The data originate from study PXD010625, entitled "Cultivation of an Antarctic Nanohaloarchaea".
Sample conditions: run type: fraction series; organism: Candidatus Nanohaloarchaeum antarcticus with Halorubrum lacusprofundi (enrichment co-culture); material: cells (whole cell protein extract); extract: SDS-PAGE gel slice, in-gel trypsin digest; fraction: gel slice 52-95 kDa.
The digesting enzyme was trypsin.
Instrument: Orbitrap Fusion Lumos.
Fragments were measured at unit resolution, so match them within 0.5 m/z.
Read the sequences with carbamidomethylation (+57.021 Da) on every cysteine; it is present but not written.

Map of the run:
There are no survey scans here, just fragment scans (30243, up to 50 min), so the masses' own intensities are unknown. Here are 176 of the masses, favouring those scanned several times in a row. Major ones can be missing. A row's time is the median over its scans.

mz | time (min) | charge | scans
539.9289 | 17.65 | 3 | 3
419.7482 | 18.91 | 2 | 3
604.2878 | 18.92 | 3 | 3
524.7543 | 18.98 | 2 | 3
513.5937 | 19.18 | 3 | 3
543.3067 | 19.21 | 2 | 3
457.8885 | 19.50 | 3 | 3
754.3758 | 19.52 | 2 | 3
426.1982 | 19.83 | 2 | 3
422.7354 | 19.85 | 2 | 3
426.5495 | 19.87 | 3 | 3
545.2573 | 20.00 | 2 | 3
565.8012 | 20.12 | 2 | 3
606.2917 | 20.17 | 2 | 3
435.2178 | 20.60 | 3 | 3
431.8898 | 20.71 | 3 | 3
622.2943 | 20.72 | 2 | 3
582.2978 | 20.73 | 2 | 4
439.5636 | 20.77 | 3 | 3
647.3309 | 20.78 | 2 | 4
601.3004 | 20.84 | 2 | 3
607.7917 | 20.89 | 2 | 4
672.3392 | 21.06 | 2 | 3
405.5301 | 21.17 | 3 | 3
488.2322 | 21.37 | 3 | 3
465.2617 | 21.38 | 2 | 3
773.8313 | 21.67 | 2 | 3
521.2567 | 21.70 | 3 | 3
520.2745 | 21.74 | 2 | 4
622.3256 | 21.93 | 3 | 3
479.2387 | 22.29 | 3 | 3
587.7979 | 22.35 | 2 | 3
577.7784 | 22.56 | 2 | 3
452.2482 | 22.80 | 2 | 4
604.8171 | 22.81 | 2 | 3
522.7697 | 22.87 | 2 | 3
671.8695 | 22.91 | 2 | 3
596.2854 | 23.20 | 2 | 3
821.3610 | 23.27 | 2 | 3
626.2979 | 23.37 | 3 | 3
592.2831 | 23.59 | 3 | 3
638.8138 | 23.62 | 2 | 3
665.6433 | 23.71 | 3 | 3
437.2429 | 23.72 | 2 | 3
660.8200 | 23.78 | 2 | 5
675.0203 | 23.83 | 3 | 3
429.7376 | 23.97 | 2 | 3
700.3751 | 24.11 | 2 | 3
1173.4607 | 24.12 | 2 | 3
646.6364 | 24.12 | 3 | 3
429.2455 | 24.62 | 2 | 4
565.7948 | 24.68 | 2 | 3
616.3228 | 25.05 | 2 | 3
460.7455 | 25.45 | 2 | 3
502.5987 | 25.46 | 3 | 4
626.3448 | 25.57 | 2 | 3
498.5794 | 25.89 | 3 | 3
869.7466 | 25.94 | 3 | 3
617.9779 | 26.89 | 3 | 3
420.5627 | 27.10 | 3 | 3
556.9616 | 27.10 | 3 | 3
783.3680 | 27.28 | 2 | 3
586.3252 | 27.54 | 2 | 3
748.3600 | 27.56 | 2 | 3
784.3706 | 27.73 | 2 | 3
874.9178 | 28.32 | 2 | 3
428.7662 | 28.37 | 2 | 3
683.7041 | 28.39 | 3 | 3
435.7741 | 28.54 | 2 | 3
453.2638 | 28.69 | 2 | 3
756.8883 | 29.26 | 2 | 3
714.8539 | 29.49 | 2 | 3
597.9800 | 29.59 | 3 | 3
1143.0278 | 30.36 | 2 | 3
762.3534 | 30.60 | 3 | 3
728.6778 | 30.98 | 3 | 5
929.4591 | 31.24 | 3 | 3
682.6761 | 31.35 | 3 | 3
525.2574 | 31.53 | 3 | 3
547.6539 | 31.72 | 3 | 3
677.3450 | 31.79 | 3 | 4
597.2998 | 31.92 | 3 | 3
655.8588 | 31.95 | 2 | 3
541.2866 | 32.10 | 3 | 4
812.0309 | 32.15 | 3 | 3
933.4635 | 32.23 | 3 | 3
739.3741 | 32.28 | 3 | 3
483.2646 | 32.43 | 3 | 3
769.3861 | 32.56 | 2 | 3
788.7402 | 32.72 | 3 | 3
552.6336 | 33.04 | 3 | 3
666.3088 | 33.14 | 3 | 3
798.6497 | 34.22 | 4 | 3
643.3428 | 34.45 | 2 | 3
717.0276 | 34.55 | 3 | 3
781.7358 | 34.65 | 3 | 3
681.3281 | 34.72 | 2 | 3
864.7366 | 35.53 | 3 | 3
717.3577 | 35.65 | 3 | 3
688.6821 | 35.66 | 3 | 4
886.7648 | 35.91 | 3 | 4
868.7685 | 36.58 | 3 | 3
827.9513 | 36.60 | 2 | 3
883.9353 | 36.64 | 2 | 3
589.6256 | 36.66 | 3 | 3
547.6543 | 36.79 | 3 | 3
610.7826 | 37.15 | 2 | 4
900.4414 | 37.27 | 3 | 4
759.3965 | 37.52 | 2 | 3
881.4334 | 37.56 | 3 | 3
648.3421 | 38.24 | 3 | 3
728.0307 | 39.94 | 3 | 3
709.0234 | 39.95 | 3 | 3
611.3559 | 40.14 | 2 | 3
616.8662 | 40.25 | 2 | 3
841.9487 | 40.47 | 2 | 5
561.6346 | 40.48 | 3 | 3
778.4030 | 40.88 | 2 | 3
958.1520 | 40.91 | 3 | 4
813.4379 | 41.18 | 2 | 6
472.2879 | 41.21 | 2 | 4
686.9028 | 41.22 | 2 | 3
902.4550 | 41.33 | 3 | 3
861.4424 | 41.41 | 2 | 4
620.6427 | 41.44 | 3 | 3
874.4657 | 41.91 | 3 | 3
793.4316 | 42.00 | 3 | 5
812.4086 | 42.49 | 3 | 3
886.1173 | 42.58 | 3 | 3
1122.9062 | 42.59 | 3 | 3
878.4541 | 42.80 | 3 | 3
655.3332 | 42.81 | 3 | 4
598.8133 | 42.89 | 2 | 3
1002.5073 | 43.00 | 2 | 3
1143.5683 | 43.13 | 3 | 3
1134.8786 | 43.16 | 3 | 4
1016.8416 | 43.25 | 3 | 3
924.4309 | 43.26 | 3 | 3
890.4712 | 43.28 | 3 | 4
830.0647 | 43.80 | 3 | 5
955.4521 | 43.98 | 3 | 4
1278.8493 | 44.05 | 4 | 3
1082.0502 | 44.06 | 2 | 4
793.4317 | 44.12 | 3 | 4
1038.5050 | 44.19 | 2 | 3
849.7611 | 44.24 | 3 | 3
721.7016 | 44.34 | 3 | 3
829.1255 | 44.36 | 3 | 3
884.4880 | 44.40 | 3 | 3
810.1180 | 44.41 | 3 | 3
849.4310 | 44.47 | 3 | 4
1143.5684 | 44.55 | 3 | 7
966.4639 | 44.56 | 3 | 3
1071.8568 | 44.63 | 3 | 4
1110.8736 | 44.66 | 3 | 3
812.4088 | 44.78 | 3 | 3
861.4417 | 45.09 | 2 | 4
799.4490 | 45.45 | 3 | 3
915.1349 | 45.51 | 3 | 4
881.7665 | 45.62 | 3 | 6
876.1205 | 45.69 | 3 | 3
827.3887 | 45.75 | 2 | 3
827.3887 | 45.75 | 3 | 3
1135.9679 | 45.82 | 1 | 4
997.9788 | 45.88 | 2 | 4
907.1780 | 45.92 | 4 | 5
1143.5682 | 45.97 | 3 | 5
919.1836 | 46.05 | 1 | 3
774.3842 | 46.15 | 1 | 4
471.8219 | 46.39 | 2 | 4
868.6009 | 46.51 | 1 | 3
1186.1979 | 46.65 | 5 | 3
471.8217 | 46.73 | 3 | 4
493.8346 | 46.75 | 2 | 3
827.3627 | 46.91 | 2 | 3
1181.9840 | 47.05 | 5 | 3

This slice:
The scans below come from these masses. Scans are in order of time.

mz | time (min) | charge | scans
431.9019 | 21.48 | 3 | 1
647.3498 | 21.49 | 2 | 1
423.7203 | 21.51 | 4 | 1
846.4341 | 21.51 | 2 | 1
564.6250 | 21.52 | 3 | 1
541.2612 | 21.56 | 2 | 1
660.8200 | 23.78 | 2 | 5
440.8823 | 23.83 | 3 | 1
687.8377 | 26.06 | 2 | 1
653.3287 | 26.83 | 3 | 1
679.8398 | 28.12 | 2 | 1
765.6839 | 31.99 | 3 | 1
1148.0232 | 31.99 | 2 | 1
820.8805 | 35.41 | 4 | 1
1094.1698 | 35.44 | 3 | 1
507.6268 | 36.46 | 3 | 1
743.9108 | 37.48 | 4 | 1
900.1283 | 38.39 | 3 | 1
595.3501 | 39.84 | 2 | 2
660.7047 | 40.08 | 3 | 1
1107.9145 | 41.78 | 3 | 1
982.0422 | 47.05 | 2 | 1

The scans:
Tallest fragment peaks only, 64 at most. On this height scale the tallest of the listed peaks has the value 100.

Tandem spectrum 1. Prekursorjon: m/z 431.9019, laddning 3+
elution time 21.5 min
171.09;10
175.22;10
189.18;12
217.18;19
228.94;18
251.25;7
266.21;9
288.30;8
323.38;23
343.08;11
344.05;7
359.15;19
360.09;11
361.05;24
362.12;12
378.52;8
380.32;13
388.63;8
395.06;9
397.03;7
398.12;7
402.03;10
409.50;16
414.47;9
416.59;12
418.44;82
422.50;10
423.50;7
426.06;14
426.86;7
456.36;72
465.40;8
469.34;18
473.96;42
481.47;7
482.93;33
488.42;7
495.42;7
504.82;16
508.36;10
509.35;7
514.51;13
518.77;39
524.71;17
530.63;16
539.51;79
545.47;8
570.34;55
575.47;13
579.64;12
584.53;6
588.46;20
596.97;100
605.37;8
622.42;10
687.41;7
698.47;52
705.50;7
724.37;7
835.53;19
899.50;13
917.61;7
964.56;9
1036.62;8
Matched peaks:
  175.22 y1
  189.18 a2
  217.18 b2
  228.94 y4 2+
  288.30 y2
  359.15 y3
  418.44 y7 2+
  426.06 prec-H2O 3+
  456.36 y4
  473.96 y8-H2O 2+
  482.93 y8 2+
  539.51 y9 2+
  570.34 y5
  596.97 y10 2+
  698.47 y6
  724.37 b6
  835.53 y7
  964.56 y8
Candidates:
  TDIEHKNPALR (prob. 0.99)

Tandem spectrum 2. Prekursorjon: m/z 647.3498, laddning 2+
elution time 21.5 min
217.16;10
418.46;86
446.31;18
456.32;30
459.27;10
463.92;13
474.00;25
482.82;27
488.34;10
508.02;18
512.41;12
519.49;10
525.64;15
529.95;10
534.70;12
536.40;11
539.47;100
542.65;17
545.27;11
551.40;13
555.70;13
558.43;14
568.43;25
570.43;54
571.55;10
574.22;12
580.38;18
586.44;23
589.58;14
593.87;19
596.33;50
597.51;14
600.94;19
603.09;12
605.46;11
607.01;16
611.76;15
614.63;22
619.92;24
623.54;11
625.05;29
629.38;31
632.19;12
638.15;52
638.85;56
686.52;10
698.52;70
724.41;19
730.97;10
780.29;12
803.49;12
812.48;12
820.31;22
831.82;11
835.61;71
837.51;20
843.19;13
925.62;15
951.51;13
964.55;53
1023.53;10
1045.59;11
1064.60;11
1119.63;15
The same neutral mass as scan 1, at another charge and at about the same time. The peaks in common include scan 1's y4, y5, y6, y7, y7 2+, y8, y8 2+ and y9 2+.
Matched peaks:
  217.16 b2
  418.46 y7 2+
  456.32 y4
  459.27 b4
  482.82 y8 2+
  539.47 y9 2+
  570.43 y5
  571.55 y5 isotope
  596.33 b5
  597.51 b5 isotope
  638.15 prec-H2O 2+
  698.52 y6
  724.41 b6
  835.61 y7
  964.55 y8
  1119.63 b10
Candidates:
  TDIEHKNPALR (prob. 0.99)

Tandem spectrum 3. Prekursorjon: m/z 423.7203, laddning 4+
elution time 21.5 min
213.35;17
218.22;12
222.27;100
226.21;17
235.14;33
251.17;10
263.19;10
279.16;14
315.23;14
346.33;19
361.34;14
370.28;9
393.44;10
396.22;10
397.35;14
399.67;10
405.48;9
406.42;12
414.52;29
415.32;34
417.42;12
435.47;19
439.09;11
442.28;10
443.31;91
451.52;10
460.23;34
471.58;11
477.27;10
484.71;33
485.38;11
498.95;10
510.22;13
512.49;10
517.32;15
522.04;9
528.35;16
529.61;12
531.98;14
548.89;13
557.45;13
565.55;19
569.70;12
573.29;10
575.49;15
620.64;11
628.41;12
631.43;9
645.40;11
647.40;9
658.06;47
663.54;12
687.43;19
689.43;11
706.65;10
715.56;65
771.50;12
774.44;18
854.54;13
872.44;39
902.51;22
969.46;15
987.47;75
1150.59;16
Matched peaks:
  218.22 y2
  222.27 y4 2+
  235.14 a2
  263.19 b2
  346.33 y3
  443.31 y4
  460.23 b8 2+
  517.32 b9 2+
  531.98 y14 3+
  565.55 y10 2+
  658.06 y12 2+
  715.56 y13 2+
  774.44 y7
  902.51 y8
Candidates:
  VYDGQNIKDTDPKAK (prob. 0.99)

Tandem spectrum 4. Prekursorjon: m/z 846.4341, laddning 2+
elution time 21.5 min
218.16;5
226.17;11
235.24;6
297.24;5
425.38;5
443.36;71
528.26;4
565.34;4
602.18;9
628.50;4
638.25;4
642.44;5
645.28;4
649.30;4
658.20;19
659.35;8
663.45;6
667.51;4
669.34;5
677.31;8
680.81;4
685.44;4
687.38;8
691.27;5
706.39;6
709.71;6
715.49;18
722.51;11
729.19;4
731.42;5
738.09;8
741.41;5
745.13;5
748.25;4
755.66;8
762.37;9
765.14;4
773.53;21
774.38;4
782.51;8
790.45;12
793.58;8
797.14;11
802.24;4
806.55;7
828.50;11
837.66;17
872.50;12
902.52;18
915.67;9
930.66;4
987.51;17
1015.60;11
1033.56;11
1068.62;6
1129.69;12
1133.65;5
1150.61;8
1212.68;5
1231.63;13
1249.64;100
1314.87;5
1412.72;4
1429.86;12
Same neutral mass as scan 3, in a different charge state and at about the same time. Shared peaks include scan 3's y2, y4, y8, y10 2+, y12 2+ and y13 2+.
Matched peaks:
  218.16 y2
  235.24 a2
  425.38 y4-H2O
  443.36 y4
  565.34 y10 2+
  642.44 y6-NH3
  649.30 a6
  658.20 y12 2+
  677.31 b6
  715.49 y13 2+
  773.53 b14 2+ or b7-NH3
  790.45 b7
  797.14 y14 2+
  837.66 prec-H2O 2+
  902.52 y8
  1015.60 y9
  1033.56 b9
  1129.69 y10
  1231.63 b11-H2O
  1249.64 b11
  1314.87 y12
  1412.72 y13-NH3
  1429.86 y13
Candidates:
  VYDGQNIKDTDPKAK (prob. 0.99)

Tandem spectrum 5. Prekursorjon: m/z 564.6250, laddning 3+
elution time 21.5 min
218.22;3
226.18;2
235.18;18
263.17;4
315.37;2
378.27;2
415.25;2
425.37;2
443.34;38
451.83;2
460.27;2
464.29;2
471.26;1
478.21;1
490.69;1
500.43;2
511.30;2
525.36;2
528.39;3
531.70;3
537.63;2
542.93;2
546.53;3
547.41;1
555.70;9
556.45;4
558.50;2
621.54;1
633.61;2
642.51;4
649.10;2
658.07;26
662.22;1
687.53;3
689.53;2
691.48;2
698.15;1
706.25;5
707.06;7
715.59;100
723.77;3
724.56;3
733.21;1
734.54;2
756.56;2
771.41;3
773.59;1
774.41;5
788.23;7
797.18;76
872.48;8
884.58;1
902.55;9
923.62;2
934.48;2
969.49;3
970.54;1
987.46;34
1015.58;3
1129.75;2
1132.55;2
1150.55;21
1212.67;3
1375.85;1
The same neutral mass as scan 4, at another charge and at about the same time. The peaks in common include scan 4's y2, y4, y8, y9, y10, y12 2+, y13 2+ and y14 2+.
Matched peaks:
  218.22 y2
  235.18 a2
  263.17 b2
  425.37 y4-H2O
  443.34 y4
  451.83 y8 2+
  556.45 y10-H2O 2+
  658.07 y12 2+
  715.59 y13 2+
  774.41 y7
  797.18 y14 2+
  902.55 y8
  1015.58 y9
  1129.75 y10
Candidates:
  VYDGQNIKDTDPKAK (prob. 0.99)

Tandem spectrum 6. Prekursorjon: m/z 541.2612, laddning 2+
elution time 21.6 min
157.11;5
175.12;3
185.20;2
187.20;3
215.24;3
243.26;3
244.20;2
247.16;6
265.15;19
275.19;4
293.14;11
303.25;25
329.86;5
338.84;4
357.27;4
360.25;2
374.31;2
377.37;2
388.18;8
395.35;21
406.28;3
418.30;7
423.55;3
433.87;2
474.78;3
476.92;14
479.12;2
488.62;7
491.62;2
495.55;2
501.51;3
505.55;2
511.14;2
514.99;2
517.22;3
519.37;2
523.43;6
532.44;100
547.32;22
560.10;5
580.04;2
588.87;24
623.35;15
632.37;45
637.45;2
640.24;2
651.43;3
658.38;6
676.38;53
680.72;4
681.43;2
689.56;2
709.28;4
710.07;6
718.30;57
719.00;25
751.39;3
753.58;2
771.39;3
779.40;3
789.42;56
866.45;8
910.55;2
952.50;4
Matched peaks:
  157.11 y1-H2O
  175.12 y1
  265.15 a2
  275.19 b2-H2O
  293.14 b2
  303.25 y2
  338.84 y5 2+
  388.18 b3-H2O
  395.35 y6 2+
  406.28 b3
  418.30 y3
  476.92 y7 2+
  517.22 b4-H2O
  532.44 prec-H2O 2+
  547.32 y4
  658.38 y5-H2O
  676.38 y5
  771.39 y6-H2O
  779.40 b6
  789.42 y6
  952.50 y7
Candidates:
  EYLEEDKR (prob. 0.99)

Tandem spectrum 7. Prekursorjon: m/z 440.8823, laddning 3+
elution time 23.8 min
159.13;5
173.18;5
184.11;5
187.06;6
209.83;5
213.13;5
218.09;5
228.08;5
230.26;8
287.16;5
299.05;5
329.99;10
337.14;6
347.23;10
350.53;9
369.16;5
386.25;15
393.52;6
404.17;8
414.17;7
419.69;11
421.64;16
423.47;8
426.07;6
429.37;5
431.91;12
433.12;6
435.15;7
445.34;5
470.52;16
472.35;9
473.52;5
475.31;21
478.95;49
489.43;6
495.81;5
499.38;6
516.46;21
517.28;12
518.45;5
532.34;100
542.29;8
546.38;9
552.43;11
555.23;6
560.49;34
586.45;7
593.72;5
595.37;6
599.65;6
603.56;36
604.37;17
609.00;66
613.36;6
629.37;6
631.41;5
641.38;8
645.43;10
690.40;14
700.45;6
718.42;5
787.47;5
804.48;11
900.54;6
Matched peaks:
  218.09 b2
  287.16 b3-H2O
  347.23 y3
  386.25 b8-H2O 2+ or b4-H2O
  404.17 b4
  475.31 y5
  478.95 b11-H2O 2+
  532.34 y6
  552.43 y12 2+
  603.56 y7
  604.37 y7 isotope
  613.36 b6-H2O
  631.41 b6
  690.40 y8
  718.42 b7
  804.48 y9
  900.54 y10-NH3
Candidates:
  GCSVINSAGGATAR (prob. 0.99)

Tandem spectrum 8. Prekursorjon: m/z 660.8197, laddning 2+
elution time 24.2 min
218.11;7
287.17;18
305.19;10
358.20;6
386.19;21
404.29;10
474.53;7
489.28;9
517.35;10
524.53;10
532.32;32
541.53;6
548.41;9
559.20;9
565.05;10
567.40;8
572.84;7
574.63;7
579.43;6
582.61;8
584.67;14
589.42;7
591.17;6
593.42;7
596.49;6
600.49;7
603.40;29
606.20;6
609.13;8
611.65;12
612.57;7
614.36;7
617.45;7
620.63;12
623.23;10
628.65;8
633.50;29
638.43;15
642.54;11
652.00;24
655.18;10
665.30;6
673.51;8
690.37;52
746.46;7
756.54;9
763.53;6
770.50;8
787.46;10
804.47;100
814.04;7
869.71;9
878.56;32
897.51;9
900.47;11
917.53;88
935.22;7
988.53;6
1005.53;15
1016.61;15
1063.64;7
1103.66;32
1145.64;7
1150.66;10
The same neutral mass as scan 7, at another charge and at about the same time. Shared peaks include scan 7's b2, b4, y6, y7, y8 and y9.
Matched peaks:
  218.11 b2
  287.17 b3-H2O
  305.19 b3
  386.19 b4-H2O
  404.29 b4
  489.28 a5
  517.35 b5
  532.32 y6
  603.40 y7
  614.36 b6-NH3
  652.00 prec-H2O 2+
  690.37 y8
  787.46 y9-NH3
  804.47 y9
  917.53 y10
  1016.61 y11
  1103.66 y12
Candidates:
  GCSVINSAGGATAR (prob. 0.99)

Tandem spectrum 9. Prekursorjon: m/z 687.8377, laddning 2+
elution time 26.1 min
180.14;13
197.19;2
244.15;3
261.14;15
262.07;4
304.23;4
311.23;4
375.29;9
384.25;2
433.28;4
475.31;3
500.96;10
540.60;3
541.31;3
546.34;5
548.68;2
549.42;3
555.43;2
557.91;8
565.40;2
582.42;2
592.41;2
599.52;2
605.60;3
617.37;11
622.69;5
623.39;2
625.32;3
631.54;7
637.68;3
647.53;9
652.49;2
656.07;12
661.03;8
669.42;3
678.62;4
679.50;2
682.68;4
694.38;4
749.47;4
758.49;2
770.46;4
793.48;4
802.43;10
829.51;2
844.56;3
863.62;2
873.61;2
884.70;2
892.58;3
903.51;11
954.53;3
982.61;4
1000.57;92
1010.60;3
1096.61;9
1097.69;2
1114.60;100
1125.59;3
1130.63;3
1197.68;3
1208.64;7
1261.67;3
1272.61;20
Matched peaks:
  261.14 b2
  304.23 y2
  375.29 b3
  433.28 y3
  500.96 y9 2+
  546.34 y4
  555.43 b5-H2O
  557.91 y10 2+
  617.37 y5
  669.42 b6-H2O
  758.49 b7
  802.43 y7
  829.51 b8
  903.51 y8
  982.61 y9-H2O
  1000.57 y9
  1096.61 y10-H2O
  1097.69 y10-H2O isotope
  1114.60 y10
  1261.67 y11
Candidates:
  IM[Oxidation]NPTNAALEER (prob. 0.99)

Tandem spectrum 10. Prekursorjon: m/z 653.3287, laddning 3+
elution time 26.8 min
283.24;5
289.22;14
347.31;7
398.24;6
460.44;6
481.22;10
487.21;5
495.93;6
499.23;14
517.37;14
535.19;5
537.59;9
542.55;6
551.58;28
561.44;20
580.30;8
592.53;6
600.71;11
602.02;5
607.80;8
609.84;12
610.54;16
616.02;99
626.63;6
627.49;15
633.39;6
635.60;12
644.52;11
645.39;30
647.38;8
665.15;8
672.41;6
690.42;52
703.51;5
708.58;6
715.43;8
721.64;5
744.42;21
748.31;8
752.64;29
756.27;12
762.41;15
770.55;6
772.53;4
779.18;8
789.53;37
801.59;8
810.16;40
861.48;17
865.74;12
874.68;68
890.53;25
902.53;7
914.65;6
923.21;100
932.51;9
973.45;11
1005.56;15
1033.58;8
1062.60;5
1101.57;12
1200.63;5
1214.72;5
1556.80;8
Matched peaks:
  289.22 y2
  499.23 y4-H2O or b9-H2O 2+
  517.37 y4
  607.80 b11 2+
  616.02 y16 3+
  645.39 y5
  647.38 prec-H2O 3+
  721.64 b13 2+
  744.42 y6
  752.64 y13 2+
  810.16 y14 2+
  861.48 b7
  874.68 y15 2+
  923.21 y16 2+
  1214.72 b11
Candidates:
  IPEDSRYPGAQVQIDNR (prob. 0.99)

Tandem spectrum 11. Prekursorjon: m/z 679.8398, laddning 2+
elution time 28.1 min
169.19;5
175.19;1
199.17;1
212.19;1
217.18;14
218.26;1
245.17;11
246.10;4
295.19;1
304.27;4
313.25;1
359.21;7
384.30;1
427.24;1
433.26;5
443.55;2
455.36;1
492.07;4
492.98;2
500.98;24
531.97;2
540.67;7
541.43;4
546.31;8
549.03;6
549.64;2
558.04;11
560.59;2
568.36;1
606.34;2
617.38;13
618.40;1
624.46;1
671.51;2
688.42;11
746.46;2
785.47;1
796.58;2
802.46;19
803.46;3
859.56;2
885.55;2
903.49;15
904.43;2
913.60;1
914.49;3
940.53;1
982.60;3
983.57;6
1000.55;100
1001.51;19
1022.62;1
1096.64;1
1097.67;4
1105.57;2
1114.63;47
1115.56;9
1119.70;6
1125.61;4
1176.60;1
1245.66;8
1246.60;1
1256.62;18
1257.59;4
Relative to scan 9, the neutral mass is about 16.00 Da lighter. Shared peaks include that scan's y4, y5, y7, y8, y9, y9 2+, y10 and y10 2+. Shifted by that mass: scan 9's b2 to 245.17, b3 to 359.21, y11 to 1245.66.
Matched peaks:
  175.19 y1
  217.18 a2
  245.17 b2
  304.27 y2
  359.21 b3
  433.26 y3
  500.98 y9 2+
  546.31 y4
  549.03 y10-H2O 2+
  558.04 y10 2+
  617.38 y5
  618.40 y5 isotope
  688.42 y6
  802.46 y7
  803.46 y7 isotope
  903.49 y8
  904.43 y8 isotope
  982.60 y9-H2O
  983.57 y9-NH3
  1000.55 y9
  1001.51 y9 isotope
  1097.67 y10-NH3
  1114.63 y10
  1115.56 y10 isotope
  1245.66 y11
  1246.60 y11 isotope
Candidates:
  IMNPTNAALEER (prob. 0.99)

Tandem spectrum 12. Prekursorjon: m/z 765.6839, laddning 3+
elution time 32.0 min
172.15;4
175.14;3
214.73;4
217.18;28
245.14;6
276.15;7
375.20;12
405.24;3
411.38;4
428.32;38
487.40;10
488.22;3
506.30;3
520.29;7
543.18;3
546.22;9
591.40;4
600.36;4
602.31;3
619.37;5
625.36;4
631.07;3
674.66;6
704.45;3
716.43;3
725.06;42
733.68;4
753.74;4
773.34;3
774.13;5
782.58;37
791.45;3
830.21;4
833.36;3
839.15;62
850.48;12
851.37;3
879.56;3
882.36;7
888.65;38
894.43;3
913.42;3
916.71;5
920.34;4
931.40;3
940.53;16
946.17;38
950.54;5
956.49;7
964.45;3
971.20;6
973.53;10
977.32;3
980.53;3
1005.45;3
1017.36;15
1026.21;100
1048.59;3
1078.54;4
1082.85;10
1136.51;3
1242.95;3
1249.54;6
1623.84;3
Matched peaks:
  175.14 y1
  214.73 y3 2+
  217.18 a2
  245.14 b2
  405.24 b3
  411.38 y3-NH3
  428.32 y3
  487.40 y8 2+
  520.29 b4
  600.36 y5
  619.37 b5
  674.66 y12 2+
  725.06 y13 2+
  782.58 y14 2+
  839.15 y15 2+
  888.65 y16 2+
  946.17 y17 2+
  956.49 y8-NH3
  973.53 y8
  1026.21 y18 2+
  1082.85 y19 2+
  1136.51 b10
Candidates:
  MICDVIDTSTGEPFEGDPRR (prob. 0.99)

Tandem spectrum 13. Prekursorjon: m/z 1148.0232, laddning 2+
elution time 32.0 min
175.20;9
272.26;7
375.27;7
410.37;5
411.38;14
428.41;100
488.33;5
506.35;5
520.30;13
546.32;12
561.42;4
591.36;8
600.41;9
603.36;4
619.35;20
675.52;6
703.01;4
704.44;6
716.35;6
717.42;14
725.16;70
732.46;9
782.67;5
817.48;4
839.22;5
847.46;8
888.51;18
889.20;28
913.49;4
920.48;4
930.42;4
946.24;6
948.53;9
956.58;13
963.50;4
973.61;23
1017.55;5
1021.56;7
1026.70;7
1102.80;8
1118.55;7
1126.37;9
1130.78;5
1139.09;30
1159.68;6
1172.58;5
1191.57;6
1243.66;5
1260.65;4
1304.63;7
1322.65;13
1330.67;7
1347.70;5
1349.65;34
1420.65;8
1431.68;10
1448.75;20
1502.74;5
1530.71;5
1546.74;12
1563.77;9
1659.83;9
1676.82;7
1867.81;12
Same neutral mass as scan 12, at another charge and at about the same time. Shared peaks include that scan's y3, y5, y8, y13 2+, y14 2+, y15 2+, y16 2+ and y17 2+.
Matched peaks:
  175.20 y1
  410.37 y3-H2O
  411.38 y3-NH3
  428.41 y3
  520.30 b4
  591.36 a5
  600.41 y5
  619.35 b5
  704.44 a6
  725.16 y13 2+
  732.46 b6
  782.67 y14 2+
  839.22 y15 2+
  847.46 b7
  888.51 y16 2+
  920.48 a8
  930.42 b8-H2O
  946.24 y17 2+
  948.53 b8
  956.58 y8-NH3
  973.61 y8
  1017.55 b9-H2O
  1102.80 y9
  1118.55 b10-H2O
  1139.09 prec-H2O 2+
  1159.68 y10
  1243.66 y11-NH3
  1260.65 y11
  1304.63 b12-H2O
  1322.65 b12
  1330.67 y12-NH3
  1347.70 y12
  1431.68 y13-NH3
  1448.75 y13
  1546.74 y14-NH3
  1563.77 y14
  1659.83 y15-NH3
  1676.82 y15
  1867.81 b17
Candidates:
  MICDVIDTSTGEPFEGDPRR (prob. 0.99)

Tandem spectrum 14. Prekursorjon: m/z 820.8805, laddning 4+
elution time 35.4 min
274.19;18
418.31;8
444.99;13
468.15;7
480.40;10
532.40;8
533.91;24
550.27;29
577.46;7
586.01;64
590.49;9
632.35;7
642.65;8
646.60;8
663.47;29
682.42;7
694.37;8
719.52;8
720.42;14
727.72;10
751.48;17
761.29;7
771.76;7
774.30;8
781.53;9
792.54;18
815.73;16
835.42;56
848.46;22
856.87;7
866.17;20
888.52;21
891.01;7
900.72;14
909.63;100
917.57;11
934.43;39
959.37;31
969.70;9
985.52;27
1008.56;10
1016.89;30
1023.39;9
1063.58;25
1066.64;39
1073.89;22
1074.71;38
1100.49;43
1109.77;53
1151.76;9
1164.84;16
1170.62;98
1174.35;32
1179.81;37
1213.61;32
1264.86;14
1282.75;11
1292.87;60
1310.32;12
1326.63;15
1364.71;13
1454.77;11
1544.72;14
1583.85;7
Matched peaks:
  274.19 y2
  418.31 b8 2+
  468.15 b9 2+
  532.40 b10 2+ or b5-H2O
  550.27 b5
  632.35 y5
  663.47 b6
  720.42 b7
  761.29 y6
  792.54 y13 2+
  835.42 b8
  848.46 y7
  856.87 y14-H2O 2+
  866.17 y14 2+
  909.63 y15 2+
  917.57 b9-NH3
  934.43 b9
  959.37 y16 2+
  985.52 y8
  1016.89 y17 2+
  1063.58 b10
  1073.89 y18 2+
  1100.49 y9
  1109.77 y19 2+
  1174.35 y20 2+
  1213.61 y10
  1326.63 y11
  1364.71 b13
  1454.77 y12
  1544.72 b28-H2O 2+
  1583.85 y13
Candidates:
  AHVNQIGDVEADDVSFEQILDHSEENDVR (prob. 0.99)

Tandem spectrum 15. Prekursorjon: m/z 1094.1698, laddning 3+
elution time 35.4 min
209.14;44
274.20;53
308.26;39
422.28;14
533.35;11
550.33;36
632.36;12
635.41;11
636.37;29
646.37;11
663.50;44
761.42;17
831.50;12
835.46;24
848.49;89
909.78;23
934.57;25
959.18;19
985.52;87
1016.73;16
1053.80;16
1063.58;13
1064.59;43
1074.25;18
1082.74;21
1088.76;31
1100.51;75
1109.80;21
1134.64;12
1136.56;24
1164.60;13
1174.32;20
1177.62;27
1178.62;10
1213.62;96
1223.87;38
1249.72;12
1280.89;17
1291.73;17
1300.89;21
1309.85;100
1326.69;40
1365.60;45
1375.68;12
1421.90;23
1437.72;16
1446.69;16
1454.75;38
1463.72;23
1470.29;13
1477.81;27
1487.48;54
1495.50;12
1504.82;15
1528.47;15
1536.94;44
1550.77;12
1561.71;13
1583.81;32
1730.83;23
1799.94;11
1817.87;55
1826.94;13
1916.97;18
The same neutral mass as scan 14, in a different charge state and at about the same time. Shared peaks include that scan's y12, y13, y15 2+, y16 2+, y17 2+, y18 2+, y19 2+ and y20 2+.
Matched peaks:
  209.14 b2
  274.20 y2
  308.26 b3
  422.28 b4
  533.35 b5-NH3
  550.33 b5
  632.36 y5
  635.41 a6
  646.37 b6-NH3
  663.50 b6
  761.42 y6
  831.50 y7-NH3
  835.46 b8
  848.49 y7
  909.78 y15 2+
  934.57 b9
  959.18 y16 2+
  985.52 y8
  1016.73 y17 2+
  1063.58 b10
  1074.25 y18 2+
  1100.51 y9
  1109.80 y19 2+
  1134.64 b11
  1174.32 y20 2+
  1213.62 y10
  1223.87 y21 2+
  1249.72 b12
  1309.85 y23 2+
  1326.69 y11
  1437.72 y12-NH3 or b26-H2O 2+
  1446.69 b26 2+ or b14-NH3
  1454.75 y12
  1463.72 b14
  1487.48 y26 2+
  1536.94 y27 2+
  1550.77 b15
  1583.81 y13
  1730.83 y14
  1817.87 y15
  1826.94 b17
  1916.97 y16
Candidates:
  AHVNQIGDVEADDVSFEQILDHSEENDVR (prob. 0.99)

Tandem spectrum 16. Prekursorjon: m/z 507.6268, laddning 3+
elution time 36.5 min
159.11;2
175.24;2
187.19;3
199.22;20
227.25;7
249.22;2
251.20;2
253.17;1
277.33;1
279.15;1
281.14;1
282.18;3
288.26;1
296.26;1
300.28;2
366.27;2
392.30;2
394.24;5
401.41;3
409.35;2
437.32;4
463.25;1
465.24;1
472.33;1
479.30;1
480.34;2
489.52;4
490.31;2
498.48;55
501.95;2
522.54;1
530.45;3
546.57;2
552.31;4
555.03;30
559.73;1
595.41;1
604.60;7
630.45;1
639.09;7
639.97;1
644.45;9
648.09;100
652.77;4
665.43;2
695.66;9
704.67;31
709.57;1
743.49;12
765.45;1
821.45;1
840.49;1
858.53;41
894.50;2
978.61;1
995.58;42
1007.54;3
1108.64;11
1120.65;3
Matched peaks:
  175.24 y1
  199.22 a2
  227.25 b2
  401.41 y3
  489.52 y8-H2O 2+
  498.48 y8 2+
  530.45 y4
  555.03 y9 2+
  604.60 y10 2+
  639.09 y11-H2O 2+
  644.45 y5
  648.09 y11 2+
  695.66 y12-H2O 2+
  704.67 y12 2+
  743.49 y6
  858.53 y7
  995.58 y8
  1108.64 y9
  1120.65 b10
Candidates:
  LLSVIHDVNELIR (prob. 0.90)

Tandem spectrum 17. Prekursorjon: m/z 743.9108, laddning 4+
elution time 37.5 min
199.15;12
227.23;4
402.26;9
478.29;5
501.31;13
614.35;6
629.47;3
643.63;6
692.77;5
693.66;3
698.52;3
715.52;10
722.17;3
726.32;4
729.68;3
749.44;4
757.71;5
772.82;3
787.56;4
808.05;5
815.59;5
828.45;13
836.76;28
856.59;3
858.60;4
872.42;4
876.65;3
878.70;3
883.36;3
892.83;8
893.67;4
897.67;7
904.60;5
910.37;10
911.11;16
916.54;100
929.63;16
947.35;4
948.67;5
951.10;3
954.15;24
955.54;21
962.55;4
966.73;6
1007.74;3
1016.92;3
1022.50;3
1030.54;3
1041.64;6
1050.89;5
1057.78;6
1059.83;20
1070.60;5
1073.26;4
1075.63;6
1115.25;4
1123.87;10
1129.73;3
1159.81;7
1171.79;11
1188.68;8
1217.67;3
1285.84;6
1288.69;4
Matched peaks:
  199.15 a2
  227.23 b2
  402.26 y4
  501.31 y5
  698.52 y7-NH3
  715.52 y7
  757.71 y14 2+
  808.05 y15 2+
  836.76 y16 2+
  910.37 y26-H2O 3+
  916.54 y26 3+
  929.63 y9
  954.15 y27 3+
  966.73 y18 2+
  1041.64 b10
  1057.78 y10
  1059.83 y20 2+
  1073.26 b20 2+
  1123.87 y21 2+
  1129.73 b21 2+
  1171.79 y11
  1188.68 b11
  1285.84 y12
Candidates:
  LLGGEWAKGEFLGTEVNNKTLTIVGLGR (prob. 0.99)

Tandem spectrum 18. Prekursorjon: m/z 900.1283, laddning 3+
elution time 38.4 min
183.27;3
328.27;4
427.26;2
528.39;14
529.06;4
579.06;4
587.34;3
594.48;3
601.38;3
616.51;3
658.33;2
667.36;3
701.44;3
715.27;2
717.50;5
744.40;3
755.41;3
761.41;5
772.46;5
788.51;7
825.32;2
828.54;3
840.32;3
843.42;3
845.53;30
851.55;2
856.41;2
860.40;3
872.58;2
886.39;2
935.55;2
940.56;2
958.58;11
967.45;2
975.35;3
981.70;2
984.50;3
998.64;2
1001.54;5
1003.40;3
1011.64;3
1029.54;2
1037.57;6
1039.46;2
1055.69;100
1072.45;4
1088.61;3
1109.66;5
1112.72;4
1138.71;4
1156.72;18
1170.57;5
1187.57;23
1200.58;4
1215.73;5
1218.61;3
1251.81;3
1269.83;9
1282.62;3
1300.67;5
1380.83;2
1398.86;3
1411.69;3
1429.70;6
Matched peaks:
  328.27 b3
  427.26 b4
  528.39 y10 2+
  587.34 b5
  616.51 y5
  701.44 b6
  717.50 y6
  744.40 a7
  755.41 b7-NH3
  772.46 b7
  788.51 y7
  828.54 y8-NH3
  845.53 y8
  886.39 b8
  958.58 y9
  984.50 b9-NH3
  1001.54 b9
  1055.69 y10
  1072.45 b10
  1138.71 y11-H2O
  1156.72 y11
  1170.57 b11-NH3
  1187.57 b11
  1251.81 y12-H2O
  1269.83 y12
  1282.62 b12-H2O
  1300.67 b12
  1380.83 y13-H2O
  1398.86 y13
  1411.69 b13-H2O
  1429.70 b13
Candidates:
  LVDVCNANDADLELTPIGATNIITR (prob. 0.99)

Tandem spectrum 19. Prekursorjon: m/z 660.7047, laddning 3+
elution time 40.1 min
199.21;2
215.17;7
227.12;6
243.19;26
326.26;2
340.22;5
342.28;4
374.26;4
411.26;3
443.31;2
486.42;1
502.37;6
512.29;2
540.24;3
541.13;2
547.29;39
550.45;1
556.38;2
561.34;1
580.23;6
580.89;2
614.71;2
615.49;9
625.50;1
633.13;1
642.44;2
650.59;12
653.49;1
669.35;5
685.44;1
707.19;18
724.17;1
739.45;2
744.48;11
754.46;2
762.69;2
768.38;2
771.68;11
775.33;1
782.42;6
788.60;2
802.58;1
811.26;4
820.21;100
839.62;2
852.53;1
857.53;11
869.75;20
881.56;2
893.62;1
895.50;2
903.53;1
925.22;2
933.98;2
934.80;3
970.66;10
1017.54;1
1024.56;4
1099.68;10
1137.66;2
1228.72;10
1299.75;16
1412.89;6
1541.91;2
Matched peaks:
  215.17 a2
  243.19 b2
  342.28 b3
  374.26 y4
  411.26 a4
  502.37 y5
  547.29 y15 3+
  580.23 y16 3+
  615.49 y6
  650.59 y12 2+
  707.19 y13 2+
  744.48 y7
  771.68 y14 2+
  820.21 y15 2+
  857.53 y8
  869.75 y16 2+
  970.66 y9
  1099.68 y10
  1228.72 y11
  1299.75 y12
  1412.89 y13
  1541.91 y14
Candidates:
  IEVPEIAEELIEIKGAAR (prob. 0.99)

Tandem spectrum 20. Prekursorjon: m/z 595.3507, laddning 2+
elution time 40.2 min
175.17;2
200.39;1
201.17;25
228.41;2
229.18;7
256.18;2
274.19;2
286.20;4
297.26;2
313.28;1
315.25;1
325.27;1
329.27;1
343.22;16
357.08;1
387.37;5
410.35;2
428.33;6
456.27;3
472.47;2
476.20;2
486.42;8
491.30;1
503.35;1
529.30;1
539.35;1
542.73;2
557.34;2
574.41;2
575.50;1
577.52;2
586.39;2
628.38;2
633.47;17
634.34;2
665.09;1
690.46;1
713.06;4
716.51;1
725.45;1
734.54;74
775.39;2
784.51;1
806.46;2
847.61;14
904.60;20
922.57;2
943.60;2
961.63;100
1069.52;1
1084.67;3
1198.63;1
Matched peaks:
  175.17 y1
  201.17 a2
  229.18 b2
  256.18 y2-H2O
  286.20 b3
  343.22 b4
  428.33 a5
  456.27 b5
  472.47 y9-H2O 2+
  486.42 y4
  633.47 y5
  634.34 y5 isotope
  734.54 y6
  847.61 y7
  904.60 y8
  943.60 y9-H2O
  961.63 y9
Candidates:
  DLGGITFIVVR (prob. 0.99)

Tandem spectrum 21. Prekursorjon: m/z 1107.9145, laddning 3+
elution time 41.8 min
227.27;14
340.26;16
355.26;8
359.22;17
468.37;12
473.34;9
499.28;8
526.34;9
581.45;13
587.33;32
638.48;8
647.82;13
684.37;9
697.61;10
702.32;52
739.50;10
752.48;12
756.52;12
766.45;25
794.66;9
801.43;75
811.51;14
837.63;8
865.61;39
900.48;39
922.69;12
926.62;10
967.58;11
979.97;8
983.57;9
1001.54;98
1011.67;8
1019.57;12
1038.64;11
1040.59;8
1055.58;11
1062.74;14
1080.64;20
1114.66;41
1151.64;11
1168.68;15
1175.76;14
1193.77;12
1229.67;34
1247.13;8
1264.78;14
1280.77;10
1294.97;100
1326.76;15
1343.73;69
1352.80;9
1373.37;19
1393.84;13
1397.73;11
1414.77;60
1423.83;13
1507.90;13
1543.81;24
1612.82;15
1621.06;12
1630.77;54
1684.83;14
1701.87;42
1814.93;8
Matched peaks:
  227.27 b2
  340.26 b3
  359.22 y3
  473.34 y4
  581.45 b6
  587.33 y5
  638.48 b7
  684.37 y6-H2O
  697.61 b15 2+
  702.32 y6
  766.45 b8
  801.43 y7
  837.63 a9 or b18-H2O 2+
  865.61 b9
  900.48 y8
  922.69 b10
  983.57 y9-H2O
  1001.54 y9
  1062.74 b12-H2O
  1080.64 b12
  1114.66 y10
  1175.76 b13-H2O
  1193.77 b13
  1229.67 y11
  1264.78 b14
  1326.76 y12-NH3
  1343.73 y12
  1393.84 b15
  1397.73 y13-NH3 or y28-H2O 2+
  1414.77 y13
  1507.90 b16
  1543.81 y14
  1612.82 y15-H2O
  1621.06 b17
  1630.77 y15
  1684.83 y16-NH3
  1701.87 y16
  1814.93 y17
Candidates:
  IIILGAGQVGGTLAENLASEANDITVVDNNPSR (prob. 0.99)

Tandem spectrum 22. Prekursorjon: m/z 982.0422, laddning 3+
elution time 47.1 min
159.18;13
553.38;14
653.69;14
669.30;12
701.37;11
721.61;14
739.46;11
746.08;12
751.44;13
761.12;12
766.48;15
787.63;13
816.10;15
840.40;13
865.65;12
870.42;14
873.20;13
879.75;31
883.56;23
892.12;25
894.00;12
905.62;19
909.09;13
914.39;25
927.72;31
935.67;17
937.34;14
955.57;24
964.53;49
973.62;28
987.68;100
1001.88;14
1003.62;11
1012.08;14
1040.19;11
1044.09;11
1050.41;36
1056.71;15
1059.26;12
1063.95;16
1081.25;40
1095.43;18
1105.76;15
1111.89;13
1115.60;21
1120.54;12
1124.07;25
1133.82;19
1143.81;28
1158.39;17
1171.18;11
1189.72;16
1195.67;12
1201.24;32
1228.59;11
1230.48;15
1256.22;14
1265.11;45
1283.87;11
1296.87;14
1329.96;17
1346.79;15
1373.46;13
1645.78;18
Matched peaks: no ion series assigned
Candidates: unidentified

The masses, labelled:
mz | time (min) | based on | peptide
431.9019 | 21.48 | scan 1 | TDIEHKNPALR
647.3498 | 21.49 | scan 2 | TDIEHKNPALR
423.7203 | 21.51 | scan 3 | VYDGQNIKDTDPKAK
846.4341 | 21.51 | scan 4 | VYDGQNIKDTDPKAK
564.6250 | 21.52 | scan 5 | VYDGQNIKDTDPKAK
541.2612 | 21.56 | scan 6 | EYLEEDKR
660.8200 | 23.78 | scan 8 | GCSVINSAGGATAR
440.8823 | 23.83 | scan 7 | GCSVINSAGGATAR
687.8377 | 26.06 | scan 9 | IM[Oxidation]NPTNAALEER
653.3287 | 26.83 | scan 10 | IPEDSRYPGAQVQIDNR
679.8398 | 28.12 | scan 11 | IMNPTNAALEER
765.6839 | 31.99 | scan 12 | MICDVIDTSTGEPFEGDPRR
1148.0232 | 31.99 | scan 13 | MICDVIDTSTGEPFEGDPRR
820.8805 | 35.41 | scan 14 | AHVNQIGDVEADDVSFEQILDHSEENDVR
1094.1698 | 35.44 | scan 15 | AHVNQIGDVEADDVSFEQILDHSEENDVR
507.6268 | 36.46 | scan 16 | LLSVIHDVNELIR
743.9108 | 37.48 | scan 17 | LLGGEWAKGEFLGTEVNNKTLTIVGLGR
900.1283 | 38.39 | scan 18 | LVDVCNANDADLELTPIGATNIITR
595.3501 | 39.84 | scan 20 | DLGGITFIVVR
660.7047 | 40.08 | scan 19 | IEVPEIAEELIEIKGAAR
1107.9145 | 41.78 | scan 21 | IIILGAGQVGGTLAENLASEANDITVVDNNPSR
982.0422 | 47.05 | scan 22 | no label